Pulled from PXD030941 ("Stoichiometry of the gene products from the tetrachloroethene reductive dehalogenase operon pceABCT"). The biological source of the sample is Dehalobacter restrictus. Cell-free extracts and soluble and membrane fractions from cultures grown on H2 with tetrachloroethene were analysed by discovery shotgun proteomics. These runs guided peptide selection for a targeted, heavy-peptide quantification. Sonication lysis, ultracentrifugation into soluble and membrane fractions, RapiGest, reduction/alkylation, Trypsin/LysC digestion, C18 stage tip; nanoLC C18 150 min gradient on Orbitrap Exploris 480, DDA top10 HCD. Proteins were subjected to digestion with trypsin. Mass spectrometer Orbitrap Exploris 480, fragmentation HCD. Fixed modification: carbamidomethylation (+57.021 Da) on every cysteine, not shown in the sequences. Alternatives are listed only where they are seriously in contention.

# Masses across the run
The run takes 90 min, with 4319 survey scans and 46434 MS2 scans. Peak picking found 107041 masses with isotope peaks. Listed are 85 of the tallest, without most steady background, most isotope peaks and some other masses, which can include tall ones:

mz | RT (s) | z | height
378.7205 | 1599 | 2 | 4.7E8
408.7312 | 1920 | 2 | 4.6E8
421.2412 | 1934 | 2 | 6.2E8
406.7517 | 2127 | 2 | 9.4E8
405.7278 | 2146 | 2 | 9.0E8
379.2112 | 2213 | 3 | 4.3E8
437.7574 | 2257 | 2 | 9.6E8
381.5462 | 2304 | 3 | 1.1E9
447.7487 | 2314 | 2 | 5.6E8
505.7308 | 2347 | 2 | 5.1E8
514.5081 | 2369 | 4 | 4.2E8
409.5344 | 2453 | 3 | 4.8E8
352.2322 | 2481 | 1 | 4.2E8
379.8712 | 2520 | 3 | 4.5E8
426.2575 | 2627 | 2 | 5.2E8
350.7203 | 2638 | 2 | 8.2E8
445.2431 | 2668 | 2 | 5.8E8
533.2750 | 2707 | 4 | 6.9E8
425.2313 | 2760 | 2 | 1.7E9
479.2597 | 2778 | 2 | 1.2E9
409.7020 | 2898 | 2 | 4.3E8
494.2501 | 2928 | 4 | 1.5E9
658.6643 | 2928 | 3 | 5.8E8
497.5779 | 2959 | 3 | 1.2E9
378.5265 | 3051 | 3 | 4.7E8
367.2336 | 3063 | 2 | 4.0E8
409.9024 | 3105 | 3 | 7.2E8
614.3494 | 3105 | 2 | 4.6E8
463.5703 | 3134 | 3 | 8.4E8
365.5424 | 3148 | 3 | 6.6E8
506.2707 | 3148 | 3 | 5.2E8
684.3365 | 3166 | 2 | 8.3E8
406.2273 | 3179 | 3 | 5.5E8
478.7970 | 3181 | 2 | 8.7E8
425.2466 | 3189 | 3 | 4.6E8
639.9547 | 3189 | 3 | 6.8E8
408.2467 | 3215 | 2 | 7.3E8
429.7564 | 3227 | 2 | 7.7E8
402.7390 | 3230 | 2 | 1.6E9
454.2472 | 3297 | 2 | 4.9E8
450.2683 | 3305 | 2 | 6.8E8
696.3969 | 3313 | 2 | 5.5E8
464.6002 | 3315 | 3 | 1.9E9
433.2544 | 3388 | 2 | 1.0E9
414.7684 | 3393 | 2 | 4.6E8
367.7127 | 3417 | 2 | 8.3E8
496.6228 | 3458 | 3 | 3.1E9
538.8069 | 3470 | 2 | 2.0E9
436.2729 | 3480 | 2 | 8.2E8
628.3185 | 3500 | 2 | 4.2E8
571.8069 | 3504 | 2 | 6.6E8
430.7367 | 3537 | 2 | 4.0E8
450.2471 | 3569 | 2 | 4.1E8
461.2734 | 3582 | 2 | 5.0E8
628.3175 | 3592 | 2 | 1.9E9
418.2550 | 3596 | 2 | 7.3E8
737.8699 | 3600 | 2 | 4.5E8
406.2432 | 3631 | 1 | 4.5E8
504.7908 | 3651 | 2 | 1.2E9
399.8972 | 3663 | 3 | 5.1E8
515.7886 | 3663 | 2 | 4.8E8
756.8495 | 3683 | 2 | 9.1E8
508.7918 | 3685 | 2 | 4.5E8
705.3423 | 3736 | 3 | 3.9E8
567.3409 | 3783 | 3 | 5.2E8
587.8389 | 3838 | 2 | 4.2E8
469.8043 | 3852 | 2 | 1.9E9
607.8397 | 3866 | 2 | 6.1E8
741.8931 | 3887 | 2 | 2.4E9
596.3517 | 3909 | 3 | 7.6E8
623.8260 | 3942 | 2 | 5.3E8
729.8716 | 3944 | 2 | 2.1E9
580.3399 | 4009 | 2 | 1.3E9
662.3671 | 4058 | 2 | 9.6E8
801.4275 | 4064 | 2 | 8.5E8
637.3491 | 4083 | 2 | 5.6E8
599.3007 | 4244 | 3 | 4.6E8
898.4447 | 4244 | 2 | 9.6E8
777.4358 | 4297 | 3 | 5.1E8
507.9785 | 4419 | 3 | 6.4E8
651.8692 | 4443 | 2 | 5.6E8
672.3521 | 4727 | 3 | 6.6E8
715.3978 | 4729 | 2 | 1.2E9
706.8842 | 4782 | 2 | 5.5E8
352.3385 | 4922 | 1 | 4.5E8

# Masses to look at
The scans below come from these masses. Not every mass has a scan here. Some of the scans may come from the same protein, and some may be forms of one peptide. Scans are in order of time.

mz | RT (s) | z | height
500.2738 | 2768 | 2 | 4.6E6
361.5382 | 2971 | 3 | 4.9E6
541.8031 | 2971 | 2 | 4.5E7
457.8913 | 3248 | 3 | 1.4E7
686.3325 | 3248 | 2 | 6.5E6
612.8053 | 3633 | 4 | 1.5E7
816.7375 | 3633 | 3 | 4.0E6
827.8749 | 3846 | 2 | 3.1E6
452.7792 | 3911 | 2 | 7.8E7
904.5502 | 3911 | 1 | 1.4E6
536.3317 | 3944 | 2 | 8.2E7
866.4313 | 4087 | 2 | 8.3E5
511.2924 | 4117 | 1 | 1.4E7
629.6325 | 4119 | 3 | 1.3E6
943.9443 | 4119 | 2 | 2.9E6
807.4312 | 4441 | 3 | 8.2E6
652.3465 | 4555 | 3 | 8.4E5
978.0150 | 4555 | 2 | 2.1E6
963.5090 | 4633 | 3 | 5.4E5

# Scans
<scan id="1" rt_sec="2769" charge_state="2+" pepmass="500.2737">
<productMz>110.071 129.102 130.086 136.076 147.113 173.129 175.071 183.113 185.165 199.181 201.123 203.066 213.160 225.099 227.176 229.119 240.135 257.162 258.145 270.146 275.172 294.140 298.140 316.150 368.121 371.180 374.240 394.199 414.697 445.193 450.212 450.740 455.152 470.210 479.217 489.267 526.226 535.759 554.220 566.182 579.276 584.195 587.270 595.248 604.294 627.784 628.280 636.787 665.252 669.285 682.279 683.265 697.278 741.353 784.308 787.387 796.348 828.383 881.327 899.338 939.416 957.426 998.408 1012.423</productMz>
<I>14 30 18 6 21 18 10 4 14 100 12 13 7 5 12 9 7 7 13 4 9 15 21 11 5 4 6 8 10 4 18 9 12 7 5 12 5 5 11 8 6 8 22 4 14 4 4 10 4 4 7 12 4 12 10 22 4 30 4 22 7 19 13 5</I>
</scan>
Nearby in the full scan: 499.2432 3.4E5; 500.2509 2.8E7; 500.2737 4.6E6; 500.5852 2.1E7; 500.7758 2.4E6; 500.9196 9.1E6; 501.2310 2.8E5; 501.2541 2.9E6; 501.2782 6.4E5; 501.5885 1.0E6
Best candidate: VLSLHGMSR
Chance of being right: 0.95
Fragment annotation: 110.071 imm. H, 185.165 a2, 213.160 b2, 294.140 y5++, 394.199 y7++, 450.212 y4, 450.740 y8++, 587.270 y5, 787.387 y7
Probably mixed in: LIDSLESHDDVQK [z=3] - 147.113 y1, 227.176 b2, 275.172 y2, 374.240 y3, 489.267 y4, 604.294 y5, 741.353 y6, 828.383 y7, 957.426 y8

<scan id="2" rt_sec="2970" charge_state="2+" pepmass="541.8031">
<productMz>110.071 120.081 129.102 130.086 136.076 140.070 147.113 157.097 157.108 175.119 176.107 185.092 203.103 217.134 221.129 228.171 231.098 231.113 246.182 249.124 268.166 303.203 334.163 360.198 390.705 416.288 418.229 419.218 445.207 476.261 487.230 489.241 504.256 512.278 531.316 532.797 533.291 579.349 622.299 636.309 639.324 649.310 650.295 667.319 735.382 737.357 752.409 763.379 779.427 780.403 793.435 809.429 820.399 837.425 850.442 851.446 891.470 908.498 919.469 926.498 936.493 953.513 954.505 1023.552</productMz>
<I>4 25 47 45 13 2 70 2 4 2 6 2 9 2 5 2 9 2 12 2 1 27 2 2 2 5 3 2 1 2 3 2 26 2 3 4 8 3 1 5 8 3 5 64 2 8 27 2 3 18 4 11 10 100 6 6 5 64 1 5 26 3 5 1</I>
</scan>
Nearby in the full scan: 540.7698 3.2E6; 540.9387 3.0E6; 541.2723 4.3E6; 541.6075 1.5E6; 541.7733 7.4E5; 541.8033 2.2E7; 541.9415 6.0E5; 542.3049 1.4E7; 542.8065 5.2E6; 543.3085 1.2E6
Best candidate: RFAEYIGVK
Chance of being right: 0.99
Fragment annotation: 120.081 imm. F, 129.102 y1-H2O, 130.086 y1-NH3, 136.076 imm. Y, 147.113 y1, 157.097 internal GV, 228.171 y2-H2O, 246.182 y2, 303.203 y3, 334.163 b5++, 390.705 b6++, 416.288 y4, 419.218 b7++, 476.261 a4, 487.230 b4-NH3, 504.256 b4, 532.797 precursor-H2O++, 533.291 precursor-NH3++, 579.349 y5, 639.324 a5, 649.310 b5-H2O, 650.295 b5-NH3, 667.319 b5, 752.409 a6, 763.379 b6-NH3, 779.427 y7, 780.403 b6, 809.429 a7, 820.399 b7-NH3, 837.425 b7, 908.498 a8, 919.469 b8-NH3, 926.498 y8, 936.493 b8
Probably mixed in: TELTFENAR [z=2] - 175.119 y1, 231.098 b2, 360.198 y3, 489.241 y4, 636.309 y5, 737.357 y6, 850.442 y7

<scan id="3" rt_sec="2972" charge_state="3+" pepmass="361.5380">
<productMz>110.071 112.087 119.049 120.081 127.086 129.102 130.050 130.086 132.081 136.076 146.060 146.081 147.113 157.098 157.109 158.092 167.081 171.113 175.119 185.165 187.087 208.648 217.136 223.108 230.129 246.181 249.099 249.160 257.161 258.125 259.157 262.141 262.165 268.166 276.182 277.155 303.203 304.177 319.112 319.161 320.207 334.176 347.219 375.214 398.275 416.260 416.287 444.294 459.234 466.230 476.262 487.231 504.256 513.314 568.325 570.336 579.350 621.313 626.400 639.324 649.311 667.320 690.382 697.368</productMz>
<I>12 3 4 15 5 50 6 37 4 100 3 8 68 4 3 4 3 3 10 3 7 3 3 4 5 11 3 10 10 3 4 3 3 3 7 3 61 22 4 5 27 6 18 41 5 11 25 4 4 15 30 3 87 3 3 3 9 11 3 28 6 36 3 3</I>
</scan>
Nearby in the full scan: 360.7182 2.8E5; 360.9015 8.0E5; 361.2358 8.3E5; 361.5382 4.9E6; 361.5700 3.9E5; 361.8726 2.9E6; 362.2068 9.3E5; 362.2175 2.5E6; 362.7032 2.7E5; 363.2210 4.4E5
The same neutral mass as scan 2, in a different charge state and at about the same time. Recurring here: scan 2's b4, b5, y1, y2, y3, y4 and y5.
Best candidate: RFAEYIGVK
Chance of being right: 0.99
Fragment annotation: 112.087 imm. R-NH3, 120.081 imm. F, 129.102 y1-H2O, 130.086 y1-NH3, 136.076 imm. Y, 147.113 y1, 157.098 internal GV, 171.113 internal IG, 208.648 y4++, 246.181 y2, 249.160 internal YI-CO, 276.182 a2, 277.155 internal YI, 303.203 y3, 304.177 b2, 334.176 internal YIG, 347.219 a3, 375.214 b3, 398.275 y4-H2O, 416.287 y4, 476.262 a4, 487.231 b4-NH3, 504.256 b4, 579.350 y5, 639.324 a5, 649.311 b5-H2O, 667.320 b5, 690.382 y6-H2O

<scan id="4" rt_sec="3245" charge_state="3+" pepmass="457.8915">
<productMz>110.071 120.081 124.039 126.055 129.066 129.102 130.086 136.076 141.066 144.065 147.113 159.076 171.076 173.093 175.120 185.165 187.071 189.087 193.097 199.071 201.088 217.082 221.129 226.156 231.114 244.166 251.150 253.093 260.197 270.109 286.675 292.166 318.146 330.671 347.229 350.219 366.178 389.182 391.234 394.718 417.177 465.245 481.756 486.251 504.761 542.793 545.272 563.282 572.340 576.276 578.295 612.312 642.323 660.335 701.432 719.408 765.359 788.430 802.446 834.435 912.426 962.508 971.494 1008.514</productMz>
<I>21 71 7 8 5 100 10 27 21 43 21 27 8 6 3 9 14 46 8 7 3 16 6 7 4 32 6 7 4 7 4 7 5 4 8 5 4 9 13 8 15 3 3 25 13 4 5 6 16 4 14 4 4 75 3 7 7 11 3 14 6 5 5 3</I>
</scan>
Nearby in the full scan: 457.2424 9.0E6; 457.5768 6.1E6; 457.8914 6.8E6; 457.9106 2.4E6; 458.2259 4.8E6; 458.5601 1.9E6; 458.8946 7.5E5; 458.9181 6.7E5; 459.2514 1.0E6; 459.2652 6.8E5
Best candidate: DTFGYKPGDFPK
Chance of being right: 0.99
Fragment annotation: 120.081 imm. F, 129.102 y1-H2O, 130.086 y1-NH3, 136.076 imm. Y, 147.113 y1, 189.087 a2, 199.071 b2-H2O, 217.082 b2, 226.156 y2-H2O, 244.166 y2, 270.109 internal PGD, 292.166 internal YK, 330.671 y6++, 391.234 y3, 394.718 y7++, 417.177 internal PGDF, 504.761 y9++, 545.272 y5-H2O, 563.282 y5, 578.295 y10++, 642.323 y6-H2O, 660.335 y6, 788.430 y7, 1008.514 y9
Probably mixed in: GEVLHDFPQSLK [z=3] - 187.071 b2, 260.197 y2, 347.229 y3, 572.340 y5, 719.408 y6, 834.435 y7, 971.494 y8

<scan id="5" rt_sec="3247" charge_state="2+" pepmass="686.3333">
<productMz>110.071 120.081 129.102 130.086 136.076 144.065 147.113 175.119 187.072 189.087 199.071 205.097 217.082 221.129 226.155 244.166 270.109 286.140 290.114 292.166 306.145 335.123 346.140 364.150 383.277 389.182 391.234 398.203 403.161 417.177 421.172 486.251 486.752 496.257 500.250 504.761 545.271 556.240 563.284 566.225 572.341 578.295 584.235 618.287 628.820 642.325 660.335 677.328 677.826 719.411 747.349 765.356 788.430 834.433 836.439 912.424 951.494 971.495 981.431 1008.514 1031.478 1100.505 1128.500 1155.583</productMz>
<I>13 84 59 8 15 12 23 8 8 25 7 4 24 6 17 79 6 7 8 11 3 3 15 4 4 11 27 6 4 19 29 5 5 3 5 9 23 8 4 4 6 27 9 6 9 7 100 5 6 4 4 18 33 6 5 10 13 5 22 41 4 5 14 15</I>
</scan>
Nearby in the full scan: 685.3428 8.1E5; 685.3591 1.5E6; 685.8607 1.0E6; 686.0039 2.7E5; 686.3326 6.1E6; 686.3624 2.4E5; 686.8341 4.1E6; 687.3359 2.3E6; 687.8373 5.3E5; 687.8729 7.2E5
Same neutral mass as scan 4, at another charge and at about the same time. The peaks in common include scan 4's y2, y3, y5, y6, y7, y9, y9++ and y10++.
Best candidate: DTFGYKPGDFPK
Chance of being right: 0.99
Fragment annotation: 120.081 imm. F, 129.102 y1-H2O, 130.086 y1-NH3, 136.076 imm. Y, 147.113 y1, 189.087 a2, 199.071 b2-H2O, 205.097 internal FG, 217.082 b2, 226.155 y2-H2O, 244.166 y2, 270.109 internal PGD, 292.166 internal YK, 306.145 internal TFG, 346.140 b3-H2O, 364.150 b3, 391.234 y3, 398.203 internal KPGD, 403.161 b4-H2O, 417.177 internal PGDF, 421.172 b4, 496.257 internal FGYK, 504.761 y9++, 545.271 y5-H2O, 556.240 b10-NH3++, 563.284 y5, 566.225 b5-H2O, 578.295 y10++, 584.235 b5, 628.820 y11++, 642.325 y6-H2O, 660.335 y6, 677.328 precursor-H2O++, 677.826 precursor-NH3++, 788.430 y7, 951.494 y8, 981.431 b9, 1008.514 y9, 1100.505 a10, 1128.500 b10, 1155.583 y10
Probably mixed in: GEVLHDFPQSLK [z=2] - 187.072 b2, 286.140 b3, 572.341 y5, 719.411 y6, 834.433 y7, 971.495 y8

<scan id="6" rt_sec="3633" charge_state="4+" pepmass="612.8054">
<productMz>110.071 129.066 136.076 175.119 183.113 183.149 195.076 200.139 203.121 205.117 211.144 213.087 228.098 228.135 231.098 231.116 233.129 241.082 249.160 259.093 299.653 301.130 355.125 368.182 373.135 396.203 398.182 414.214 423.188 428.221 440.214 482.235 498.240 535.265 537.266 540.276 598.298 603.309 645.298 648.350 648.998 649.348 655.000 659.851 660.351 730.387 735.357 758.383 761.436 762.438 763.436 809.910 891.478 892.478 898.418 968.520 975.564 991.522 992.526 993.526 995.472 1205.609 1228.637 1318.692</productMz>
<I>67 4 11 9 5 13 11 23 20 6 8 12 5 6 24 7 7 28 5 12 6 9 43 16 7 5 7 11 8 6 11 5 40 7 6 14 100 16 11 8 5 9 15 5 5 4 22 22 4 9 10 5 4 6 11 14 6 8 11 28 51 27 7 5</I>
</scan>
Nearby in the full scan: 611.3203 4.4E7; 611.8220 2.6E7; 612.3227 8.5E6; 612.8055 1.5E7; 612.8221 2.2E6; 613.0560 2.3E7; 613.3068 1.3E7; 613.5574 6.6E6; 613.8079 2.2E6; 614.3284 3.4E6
Best candidate: EENIGTSVHYIPLPYHPYYR
Chance of being right: 0.99
Fragment annotation: 110.071 imm. H, 136.076 imm. Y, 175.119 y1, 183.149 internal IP-CO, 200.139 internal NI-CO, 211.144 internal IP, 228.135 internal NI, 231.098 a2, 241.082 b2-H2O, 259.093 b2, 299.653 y4++, 301.130 internal HY, 355.125 b3-H2O, 368.182 y5++, 373.135 b3, 398.182 internal PYH, 414.214 internal HYI, 498.240 y7++, 540.276 y12+++, 598.298 y4, 603.309 y9++, 655.000 y16+++, 659.851 y10++, 660.351 y10++ 13C, 735.357 y5, 809.910 y12++, 898.418 y6, 995.472 y7, 1205.609 y9, 1318.692 y10
Probably mixed in: MVTEILTQMR [z=2] - 231.116 b2, 535.265 y4, 648.350 y5, 761.436 y6, 991.522 y8

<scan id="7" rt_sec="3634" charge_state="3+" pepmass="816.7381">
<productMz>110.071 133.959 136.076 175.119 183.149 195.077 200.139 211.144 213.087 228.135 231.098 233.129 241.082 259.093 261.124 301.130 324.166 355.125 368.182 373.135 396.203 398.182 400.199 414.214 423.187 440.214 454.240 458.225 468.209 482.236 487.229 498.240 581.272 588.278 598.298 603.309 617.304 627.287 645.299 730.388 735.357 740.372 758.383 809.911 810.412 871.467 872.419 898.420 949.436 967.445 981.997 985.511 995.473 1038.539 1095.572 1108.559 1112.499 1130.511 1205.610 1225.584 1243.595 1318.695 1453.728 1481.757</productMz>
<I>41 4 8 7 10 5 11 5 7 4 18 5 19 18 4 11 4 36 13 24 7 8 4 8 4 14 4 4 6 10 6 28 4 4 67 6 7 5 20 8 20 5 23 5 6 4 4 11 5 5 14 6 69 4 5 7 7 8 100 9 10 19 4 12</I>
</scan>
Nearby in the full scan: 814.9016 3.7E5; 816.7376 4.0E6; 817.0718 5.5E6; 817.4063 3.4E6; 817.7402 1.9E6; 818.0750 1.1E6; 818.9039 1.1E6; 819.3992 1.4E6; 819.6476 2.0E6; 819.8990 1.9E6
The same neutral mass as scan 6, at another charge and at about the same time. The peaks in common include scan 6's y5++, y6, y7, y7++, y9, y9++, y10 and y12++.
Best candidate: EENIGTSVHYIPLPYHPYYR
Chance of being right: 0.99
Fragment annotation: 110.071 imm. H, 136.076 imm. Y, 175.119 y1, 183.149 internal IP-CO, 200.139 internal NI-CO, 211.144 internal IP, 228.135 internal NI, 231.098 a2, 233.129 internal PY-CO, 241.082 b2-H2O, 259.093 b2, 261.124 internal PY, 301.130 internal HY, 324.166 internal SVH, 355.125 b3-H2O, 368.182 y5++, 373.135 b3, 398.182 internal PYH, 400.199 internal VHY, 414.214 internal HYI, 468.209 b4-H2O, 487.229 internal SVHY, 498.240 y7++, 581.272 y4-NH3, 598.298 y4, 603.309 y9++, 735.357 y5, 809.911 y12++, 810.412 y12++ 13C, 898.420 y6, 949.436 b9-H2O, 967.445 b9, 981.997 y16++, 995.473 y7, 1038.539 y17++, 1108.559 y8, 1112.499 b10-H2O, 1130.511 b10, 1205.610 y9, 1225.584 b11-H2O, 1243.595 b11, 1318.695 y10, 1453.728 b13, 1481.757 y11

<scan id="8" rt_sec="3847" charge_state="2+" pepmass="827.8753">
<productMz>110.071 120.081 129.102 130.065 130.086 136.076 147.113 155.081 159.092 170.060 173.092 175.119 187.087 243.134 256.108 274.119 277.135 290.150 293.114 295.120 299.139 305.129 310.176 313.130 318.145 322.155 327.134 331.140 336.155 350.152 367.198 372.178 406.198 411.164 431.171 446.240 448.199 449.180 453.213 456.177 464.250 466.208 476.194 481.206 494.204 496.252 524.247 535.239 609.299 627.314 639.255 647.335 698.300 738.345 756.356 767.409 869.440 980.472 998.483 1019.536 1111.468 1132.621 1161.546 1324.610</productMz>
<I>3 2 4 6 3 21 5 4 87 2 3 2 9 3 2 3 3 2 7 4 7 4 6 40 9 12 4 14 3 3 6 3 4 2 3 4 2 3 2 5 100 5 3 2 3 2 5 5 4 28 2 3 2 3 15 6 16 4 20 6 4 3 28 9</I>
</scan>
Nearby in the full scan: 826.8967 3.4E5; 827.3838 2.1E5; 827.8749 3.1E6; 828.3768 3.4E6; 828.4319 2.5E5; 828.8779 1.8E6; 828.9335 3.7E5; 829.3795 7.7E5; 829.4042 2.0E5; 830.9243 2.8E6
Best candidate: GSWYYEIEYPGYK
Chance of being right: 0.99
Fragment annotation: 129.102 y1-H2O, 130.086 y1-NH3, 136.076 imm. Y, 147.113 y1, 155.081 internal PG, 159.092 imm. W, 243.134 internal EI, 256.108 internal SW-H2O, 274.119 internal SW, 293.114 internal YE, 299.139 internal YY-CO, 310.176 y2, 313.130 b3-H2O, 318.145 internal YPG, 322.155 internal WY-CO, 327.134 internal YY, 331.140 b3, 350.152 internal WY, 367.198 y3, 372.178 internal EIE, 406.198 internal YEI, 446.240 y4-H2O, 456.177 internal YYE, 464.250 y4, 466.208 a4, 476.194 b4-H2O, 481.206 internal YPGY, 494.204 b4, 535.239 internal YEIE, 627.314 y5, 639.255 b5-H2O, 738.345 y6-H2O, 756.356 y6, 869.440 y7, 980.472 y8-H2O, 998.483 y8, 1161.546 y9, 1324.610 y10

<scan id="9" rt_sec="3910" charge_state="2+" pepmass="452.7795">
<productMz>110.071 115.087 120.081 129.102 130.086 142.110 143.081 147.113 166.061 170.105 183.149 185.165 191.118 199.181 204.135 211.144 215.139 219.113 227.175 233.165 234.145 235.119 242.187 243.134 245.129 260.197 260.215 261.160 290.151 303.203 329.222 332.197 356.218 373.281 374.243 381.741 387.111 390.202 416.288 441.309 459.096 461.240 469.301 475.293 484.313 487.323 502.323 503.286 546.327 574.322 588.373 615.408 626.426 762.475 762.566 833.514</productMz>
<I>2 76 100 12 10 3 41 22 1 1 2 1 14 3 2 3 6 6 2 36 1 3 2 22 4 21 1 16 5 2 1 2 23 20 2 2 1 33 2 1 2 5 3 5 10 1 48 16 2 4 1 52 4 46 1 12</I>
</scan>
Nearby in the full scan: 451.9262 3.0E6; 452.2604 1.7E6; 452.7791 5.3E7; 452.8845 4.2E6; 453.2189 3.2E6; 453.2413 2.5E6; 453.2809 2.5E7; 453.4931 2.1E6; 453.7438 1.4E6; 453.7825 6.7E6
Best candidate: AAFIELLK
Chance of being right: 0.99
Fragment annotation: 115.087 a2, 120.081 imm. F, 129.102 y1-H2O, 130.086 y1-NH3, 143.081 b2, 147.113 y1, 191.118 internal AF-CO, 199.181 internal LL-CO, 215.139 internal IE-CO, 219.113 internal AF, 227.175 internal LL, 233.165 internal FI-CO, 242.187 y2-H2O, 243.134 internal IE, 260.197 y2, 261.160 internal FI, 290.151 b3, 332.197 internal AFI, 356.218 internal IEL, 373.281 y3, 381.741 y6++, 390.202 internal FIE, 461.240 internal AFIE, 469.301 internal IELL, 484.313 y4-H2O, 502.323 y4, 503.286 internal FIEL, 615.408 y5, 762.475 y6, 833.514 y7

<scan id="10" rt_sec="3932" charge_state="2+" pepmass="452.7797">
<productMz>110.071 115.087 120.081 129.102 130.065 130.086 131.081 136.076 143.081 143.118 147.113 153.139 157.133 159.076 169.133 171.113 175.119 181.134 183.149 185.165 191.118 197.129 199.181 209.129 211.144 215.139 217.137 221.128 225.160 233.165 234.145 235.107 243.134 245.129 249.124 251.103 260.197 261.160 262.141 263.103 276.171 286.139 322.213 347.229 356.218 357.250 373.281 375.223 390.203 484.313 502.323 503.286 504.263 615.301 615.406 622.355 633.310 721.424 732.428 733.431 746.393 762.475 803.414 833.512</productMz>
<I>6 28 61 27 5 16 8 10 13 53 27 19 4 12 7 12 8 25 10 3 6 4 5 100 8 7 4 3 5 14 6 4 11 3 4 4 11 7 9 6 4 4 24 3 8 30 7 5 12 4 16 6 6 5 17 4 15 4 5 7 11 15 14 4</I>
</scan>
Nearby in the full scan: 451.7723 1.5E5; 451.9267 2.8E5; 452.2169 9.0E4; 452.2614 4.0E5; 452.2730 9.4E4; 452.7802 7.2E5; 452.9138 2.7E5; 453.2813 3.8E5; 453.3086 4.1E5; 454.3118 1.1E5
The same precursor as scan 9 and at about the same time. Shared peaks include scan 9's b2, y1, y2, y3, y4, y5, y6 and y7.
Best candidate: AAFIELLK
Chance of being right: 0.99
Fragment annotation: 115.087 a2, 120.081 imm. F, 129.102 y1-H2O, 130.086 y1-NH3, 143.081 b2, 147.113 y1, 260.197 y2, 356.218 internal IEL, 373.281 y3, 390.203 internal FIE, 484.313 y4-H2O, 502.323 y4, 503.286 internal FIEL, 615.406 y5, 762.475 y6, 833.512 y7

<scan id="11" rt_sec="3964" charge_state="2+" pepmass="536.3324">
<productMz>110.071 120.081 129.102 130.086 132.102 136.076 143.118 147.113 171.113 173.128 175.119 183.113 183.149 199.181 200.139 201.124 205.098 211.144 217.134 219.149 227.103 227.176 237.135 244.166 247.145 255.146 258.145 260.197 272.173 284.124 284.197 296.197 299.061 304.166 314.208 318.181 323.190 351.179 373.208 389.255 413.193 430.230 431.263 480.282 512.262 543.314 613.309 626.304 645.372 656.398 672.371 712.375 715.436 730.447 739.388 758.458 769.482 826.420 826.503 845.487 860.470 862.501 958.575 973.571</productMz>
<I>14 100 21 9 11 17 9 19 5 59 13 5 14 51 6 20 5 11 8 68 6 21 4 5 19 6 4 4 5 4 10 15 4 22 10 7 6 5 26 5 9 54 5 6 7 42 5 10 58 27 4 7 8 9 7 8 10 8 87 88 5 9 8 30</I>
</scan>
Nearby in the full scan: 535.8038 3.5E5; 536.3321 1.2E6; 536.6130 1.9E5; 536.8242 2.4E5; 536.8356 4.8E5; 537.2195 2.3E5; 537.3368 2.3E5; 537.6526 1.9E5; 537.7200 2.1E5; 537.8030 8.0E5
Best candidate: IISLPLYPR
Chance of being right: 0.99
Fragment annotation: 136.076 imm. Y, 175.119 y1, 199.181 a2, 227.176 b2, 255.146 y2-NH3, 272.173 y2, 296.197 b3-H2O, 314.208 b3, 323.190 y5++, 645.372 y5, 758.458 y6, 845.487 y7, 958.575 y8

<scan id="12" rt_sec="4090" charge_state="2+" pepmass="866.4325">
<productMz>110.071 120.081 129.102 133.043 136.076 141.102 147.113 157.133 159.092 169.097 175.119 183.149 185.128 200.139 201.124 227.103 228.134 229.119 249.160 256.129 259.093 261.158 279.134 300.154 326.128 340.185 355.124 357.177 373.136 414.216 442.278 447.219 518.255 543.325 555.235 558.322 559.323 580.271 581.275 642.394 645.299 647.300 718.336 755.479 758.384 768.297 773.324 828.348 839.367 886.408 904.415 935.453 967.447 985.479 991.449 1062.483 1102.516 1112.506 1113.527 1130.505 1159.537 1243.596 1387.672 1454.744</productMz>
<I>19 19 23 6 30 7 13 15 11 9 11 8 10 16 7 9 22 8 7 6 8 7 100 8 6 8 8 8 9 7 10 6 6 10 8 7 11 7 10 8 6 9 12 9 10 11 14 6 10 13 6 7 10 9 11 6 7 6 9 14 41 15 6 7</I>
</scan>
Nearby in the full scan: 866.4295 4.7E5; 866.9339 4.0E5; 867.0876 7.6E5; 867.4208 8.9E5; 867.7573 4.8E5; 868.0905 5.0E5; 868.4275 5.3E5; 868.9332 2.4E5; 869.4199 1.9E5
Relative to scan 7, this peptide measures about 716.34 Da lighter. The peaks in common include that scan's b2, b3, b9, b10 and b11. Moved by the same mass: that scan's y7 to 279.134 (y2 here).
Best candidate: EENIGTSVHYIPLPY
Chance of being right: 0.80
Could also be: something unlisted (confidence 0.20)
Fragment annotation: 110.071 imm. H, 136.076 imm. Y, 259.093 b2, 279.134 y2, 355.124 b3-H2O, 357.177 internal ENI, 373.136 b3, 414.216 internal HYI, 967.447 b9, 1102.516 a10, 1112.506 b10-H2O, 1130.505 b10, 1243.596 b11

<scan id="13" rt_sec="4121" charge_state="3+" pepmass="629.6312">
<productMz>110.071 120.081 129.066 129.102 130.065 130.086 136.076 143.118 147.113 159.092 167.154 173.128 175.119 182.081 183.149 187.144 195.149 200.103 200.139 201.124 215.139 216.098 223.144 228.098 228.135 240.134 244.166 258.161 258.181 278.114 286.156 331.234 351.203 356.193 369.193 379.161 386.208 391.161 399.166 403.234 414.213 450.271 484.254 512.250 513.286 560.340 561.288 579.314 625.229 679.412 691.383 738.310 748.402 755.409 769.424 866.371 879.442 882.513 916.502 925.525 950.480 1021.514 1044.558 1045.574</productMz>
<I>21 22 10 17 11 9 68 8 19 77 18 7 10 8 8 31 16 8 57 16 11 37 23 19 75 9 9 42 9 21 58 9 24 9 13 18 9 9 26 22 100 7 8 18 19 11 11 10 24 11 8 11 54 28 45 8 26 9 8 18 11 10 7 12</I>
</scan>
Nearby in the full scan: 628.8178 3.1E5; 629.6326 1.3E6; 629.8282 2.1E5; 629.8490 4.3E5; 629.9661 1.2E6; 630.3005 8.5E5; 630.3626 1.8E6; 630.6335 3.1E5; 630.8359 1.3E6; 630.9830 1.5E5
Best candidate: YNMTDIQAAMGMTQLAK
Chance of being right: 0.99
Fragment annotation: 129.102 y1-H2O, 130.086 y1-NH3, 136.076 imm. Y, 147.113 y1, 200.139 y2-H2O, 201.124 y2-NH3, 278.114 b2, 331.234 y3, 560.340 y5, 625.229 b5, 691.383 y6, 738.310 b6, 748.402 y7, 866.371 b7, 879.442 y8, 950.480 y9, 1021.514 y10

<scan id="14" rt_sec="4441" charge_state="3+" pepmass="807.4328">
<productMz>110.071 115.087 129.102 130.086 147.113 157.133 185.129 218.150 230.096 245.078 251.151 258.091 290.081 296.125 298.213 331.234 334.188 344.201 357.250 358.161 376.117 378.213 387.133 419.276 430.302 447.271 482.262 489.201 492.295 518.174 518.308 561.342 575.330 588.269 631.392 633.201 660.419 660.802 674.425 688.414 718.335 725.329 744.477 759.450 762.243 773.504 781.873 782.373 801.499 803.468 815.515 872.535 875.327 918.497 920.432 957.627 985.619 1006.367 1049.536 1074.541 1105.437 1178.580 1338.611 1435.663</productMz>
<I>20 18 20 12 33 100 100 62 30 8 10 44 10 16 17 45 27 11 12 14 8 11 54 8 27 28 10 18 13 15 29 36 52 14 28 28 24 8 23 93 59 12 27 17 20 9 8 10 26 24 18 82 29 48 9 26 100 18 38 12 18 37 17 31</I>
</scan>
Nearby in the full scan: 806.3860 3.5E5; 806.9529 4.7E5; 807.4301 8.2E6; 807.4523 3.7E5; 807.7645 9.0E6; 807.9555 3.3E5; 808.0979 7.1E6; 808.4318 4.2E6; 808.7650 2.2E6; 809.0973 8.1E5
Best candidate: AIIPVHLAGLPCEMDEIMVIAK
Chance of being right: 0.99
Fragment annotation: 110.071 imm. H, 129.102 y1-H2O, 130.086 y1-NH3, 147.113 y1, 157.133 a2, 185.129 b2, 218.150 y2, 230.096 internal PC-CO, 245.078 internal DE, 251.151 internal HL, 258.091 internal PC, 290.081 internal CE, 298.213 b3, 331.234 y3, 334.188 internal PVH, 344.201 internal IMV, 358.161 internal DEI, 376.117 internal EMD, 387.133 internal PCE, 430.302 y4, 447.271 internal IPVH, 489.201 internal MDEI, 518.174 internal PCEM, 518.308 internal PVHLA, 561.342 y5, 575.330 internal PVHLAG, 631.392 b6, 633.201 internal PCEMD, 660.802 y11-H2O++, 674.425 y6, 718.335 y12++, 744.477 b7, 762.243 internal PCEMDE, 803.468 y7, 815.515 b8, 872.535 b9, 918.497 y8, 957.627 a10, 985.619 b10, 1049.536 y9, 1178.580 y10, 1338.611 y11, 1435.663 y12

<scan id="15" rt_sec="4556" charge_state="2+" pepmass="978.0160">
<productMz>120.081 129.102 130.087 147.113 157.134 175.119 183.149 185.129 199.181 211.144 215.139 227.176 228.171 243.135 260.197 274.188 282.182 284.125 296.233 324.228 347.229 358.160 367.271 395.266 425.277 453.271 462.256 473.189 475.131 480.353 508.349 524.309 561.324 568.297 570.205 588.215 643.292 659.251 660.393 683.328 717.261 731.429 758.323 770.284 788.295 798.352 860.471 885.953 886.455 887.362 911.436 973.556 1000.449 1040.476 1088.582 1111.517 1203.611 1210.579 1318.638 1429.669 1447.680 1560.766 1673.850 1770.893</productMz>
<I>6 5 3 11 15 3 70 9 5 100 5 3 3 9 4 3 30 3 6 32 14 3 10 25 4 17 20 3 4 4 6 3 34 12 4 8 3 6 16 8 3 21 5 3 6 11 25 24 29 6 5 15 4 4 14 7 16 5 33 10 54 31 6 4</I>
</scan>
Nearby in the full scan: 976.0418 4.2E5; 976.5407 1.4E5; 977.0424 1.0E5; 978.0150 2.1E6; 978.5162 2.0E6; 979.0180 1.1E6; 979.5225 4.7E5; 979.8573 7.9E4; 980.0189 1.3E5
Best candidate: ALPLIEDDDIEAVVDSLK
Chance of being right: 0.99
Fragment annotation: 129.102 y1-H2O, 130.087 y1-NH3, 147.113 y1, 157.134 a2, 183.149 internal LP-CO, 185.129 b2, 199.181 internal LI-CO, 211.144 internal LP, 215.139 internal IE-CO, 227.176 internal LI, 243.135 internal IE, 260.197 y2, 282.182 b3, 324.228 internal LPL, 347.229 y3, 358.160 internal IED, 367.271 a4, 395.266 b4, 453.271 internal PLIE, 462.256 y4, 473.189 internal IEDD, 475.131 internal EDDD, 480.353 a5, 508.349 b5, 561.324 y5, 568.297 internal PLIED, 660.393 y6, 683.328 internal PLIEDD, 731.429 y7, 860.471 y8, 885.953 y16++, 886.455 y16++ 13C, 973.556 y9, 1088.582 y10, 1203.611 y11, 1318.638 y12, 1429.669 y13-H2O, 1447.680 y13, 1560.766 y14, 1673.850 y15, 1770.893 y16

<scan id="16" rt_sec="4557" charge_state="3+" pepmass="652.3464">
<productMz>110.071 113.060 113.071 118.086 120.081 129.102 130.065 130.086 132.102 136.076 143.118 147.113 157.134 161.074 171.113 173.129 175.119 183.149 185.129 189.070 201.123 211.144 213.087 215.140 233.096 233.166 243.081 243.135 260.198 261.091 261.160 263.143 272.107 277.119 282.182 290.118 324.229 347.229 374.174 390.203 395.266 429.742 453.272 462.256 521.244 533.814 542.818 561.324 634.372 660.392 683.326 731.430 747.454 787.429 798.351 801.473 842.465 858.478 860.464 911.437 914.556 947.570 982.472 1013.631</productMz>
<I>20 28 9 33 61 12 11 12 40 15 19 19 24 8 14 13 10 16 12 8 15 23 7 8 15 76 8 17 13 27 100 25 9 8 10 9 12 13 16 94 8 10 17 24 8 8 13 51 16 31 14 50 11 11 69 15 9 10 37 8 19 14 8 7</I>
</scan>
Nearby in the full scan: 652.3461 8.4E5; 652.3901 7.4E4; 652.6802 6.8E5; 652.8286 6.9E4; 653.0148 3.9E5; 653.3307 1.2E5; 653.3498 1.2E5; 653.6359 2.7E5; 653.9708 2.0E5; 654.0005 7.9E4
Same neutral mass as scan 15, in a different charge state and at about the same time. Recurring here: that scan's b4, y1, y2, y3, y4, y5, y6 and y7.
Best candidate: ALPLIEDDDIEAVVDSLK
Chance of being right: 0.99
Fragment annotation: 129.102 y1-H2O, 130.086 y1-NH3, 147.113 y1, 157.134 a2, 185.129 b2, 260.198 y2, 282.182 b3, 324.229 internal LPL, 347.229 y3, 395.266 b4, 453.272 internal PLIE, 462.256 y4, 561.324 y5, 660.392 y6, 683.326 internal PLIEDD, 731.430 y7, 842.465 y8-H2O, 982.472 b9

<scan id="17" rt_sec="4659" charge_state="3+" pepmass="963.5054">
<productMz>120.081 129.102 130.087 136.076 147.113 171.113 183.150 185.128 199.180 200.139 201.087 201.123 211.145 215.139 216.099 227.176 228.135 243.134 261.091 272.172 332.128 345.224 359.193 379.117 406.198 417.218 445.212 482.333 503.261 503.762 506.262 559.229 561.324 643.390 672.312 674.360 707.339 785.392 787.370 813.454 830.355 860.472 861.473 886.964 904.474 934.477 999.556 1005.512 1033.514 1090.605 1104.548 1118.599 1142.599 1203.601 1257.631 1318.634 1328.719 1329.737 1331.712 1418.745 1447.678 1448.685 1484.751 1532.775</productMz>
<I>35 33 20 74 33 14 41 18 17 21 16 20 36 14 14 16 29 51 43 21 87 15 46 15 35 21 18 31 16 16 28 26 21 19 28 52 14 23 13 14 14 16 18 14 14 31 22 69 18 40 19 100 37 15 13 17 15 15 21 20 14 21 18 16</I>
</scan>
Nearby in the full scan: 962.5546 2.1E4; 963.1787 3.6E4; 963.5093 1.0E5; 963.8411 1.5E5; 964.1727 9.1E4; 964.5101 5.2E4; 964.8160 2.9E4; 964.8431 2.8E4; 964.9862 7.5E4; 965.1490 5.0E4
Relative to scan 15, this peptide measures about 933.48 Da heavier. Recurring here: scan 15's y1, y5, y8, y11, y12 and y13. Shifted by that mass: scan 15's b2 to 1118.599 (b9 here).
Best candidate: REQFLPYALPLIEDDDIEAVVDSLK
Chance of being right: 0.90
Fragment annotation: 120.081 imm. F, 129.102 y1-H2O, 130.087 y1-NH3, 136.076 imm. Y, 147.113 y1, 503.261 b8++, 503.762 b8++ 13C, 561.324 y5, 674.360 b5, 860.472 y8, 934.477 b7, 1005.512 b8, 1090.605 a9, 1118.599 b9, 1203.601 y11, 1318.634 y12, 1447.678 y13, 1448.685 y13 13C

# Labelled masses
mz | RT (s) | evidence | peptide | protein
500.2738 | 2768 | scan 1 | VLSLHGMSR | Aminotransferase class I/II-fold pyridoxal phosphate-dependent enzyme (A0A857DLR6)
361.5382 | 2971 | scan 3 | RFAEYIGVK | Aminotransferase class I/II-fold pyridoxal phosphate-dependent enzyme (A0A857DLR6)
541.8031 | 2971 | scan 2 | RFAEYIGVK | Aminotransferase class I/II-fold pyridoxal phosphate-dependent enzyme (A0A857DLR6)
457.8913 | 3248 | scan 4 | DTFGYKPGDFPK | Aminotransferase class I/II-fold pyridoxal phosphate-dependent enzyme (A0A857DLR6)
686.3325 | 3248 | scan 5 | DTFGYKPGDFPK | Aminotransferase class I/II-fold pyridoxal phosphate-dependent enzyme (A0A857DLR6)
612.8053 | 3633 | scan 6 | EENIGTSVHYIPLPYHPYYR | Aminotransferase class I/II-fold pyridoxal phosphate-dependent enzyme (A0A857DLR6)
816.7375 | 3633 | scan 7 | EENIGTSVHYIPLPYHPYYR | Aminotransferase class I/II-fold pyridoxal phosphate-dependent enzyme (A0A857DLR6)
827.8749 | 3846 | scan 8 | GSWYYEIEYPGYK | Aminotransferase class I/II-fold pyridoxal phosphate-dependent enzyme (A0A857DLR6)
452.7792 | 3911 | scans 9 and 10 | AAFIELLK | Aminotransferase class I/II-fold pyridoxal phosphate-dependent enzyme (A0A857DLR6)
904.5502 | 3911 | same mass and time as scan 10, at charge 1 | AAFIELLK | Aminotransferase class I/II-fold pyridoxal phosphate-dependent enzyme (A0A857DLR6)
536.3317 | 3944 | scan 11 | IISLPLYPR | Aminotransferase class I/II-fold pyridoxal phosphate-dependent enzyme (A0A857DLR6)
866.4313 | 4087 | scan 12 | EENIGTSVHYIPLPY (uncertain) | Aminotransferase class I/II-fold pyridoxal phosphate-dependent enzyme (A0A857DLR6), if the peptide is right
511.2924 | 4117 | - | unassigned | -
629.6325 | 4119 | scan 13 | YNMTDIQAAMGMTQLAK | Aminotransferase class I/II-fold pyridoxal phosphate-dependent enzyme (A0A857DLR6)
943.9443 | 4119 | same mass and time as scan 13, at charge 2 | YNMTDIQAAMGMTQLAK | Aminotransferase class I/II-fold pyridoxal phosphate-dependent enzyme (A0A857DLR6)
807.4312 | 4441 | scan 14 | AIIPVHLAGLPCEMDEIMVIAK | Aminotransferase class I/II-fold pyridoxal phosphate-dependent enzyme (A0A857DLR6)
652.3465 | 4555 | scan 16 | ALPLIEDDDIEAVVDSLK | Aminotransferase class I/II-fold pyridoxal phosphate-dependent enzyme (A0A857DLR6)
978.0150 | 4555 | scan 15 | ALPLIEDDDIEAVVDSLK | Aminotransferase class I/II-fold pyridoxal phosphate-dependent enzyme (A0A857DLR6)
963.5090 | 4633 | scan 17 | REQFLPYALPLIEDDDIEAVVDSLK | Aminotransferase class I/II-fold pyridoxal phosphate-dependent enzyme (A0A857DLR6)

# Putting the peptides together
- Scans 1, 2, 3, 4, 5, 6, 7, 8, 9, 10, 11, 13, 14, 15, 16 and 17: 11 peptides of Aminotransferase class I/II-fold pyridoxal phosphate-dependent enzyme (GQ588_13320, A0A857DLR6). These scans cover residues 5-29, 45-53, 128-149, 210-218, 228-257, 312-351 and 359-367 of its 389 residues. Scan 12 may belong here too.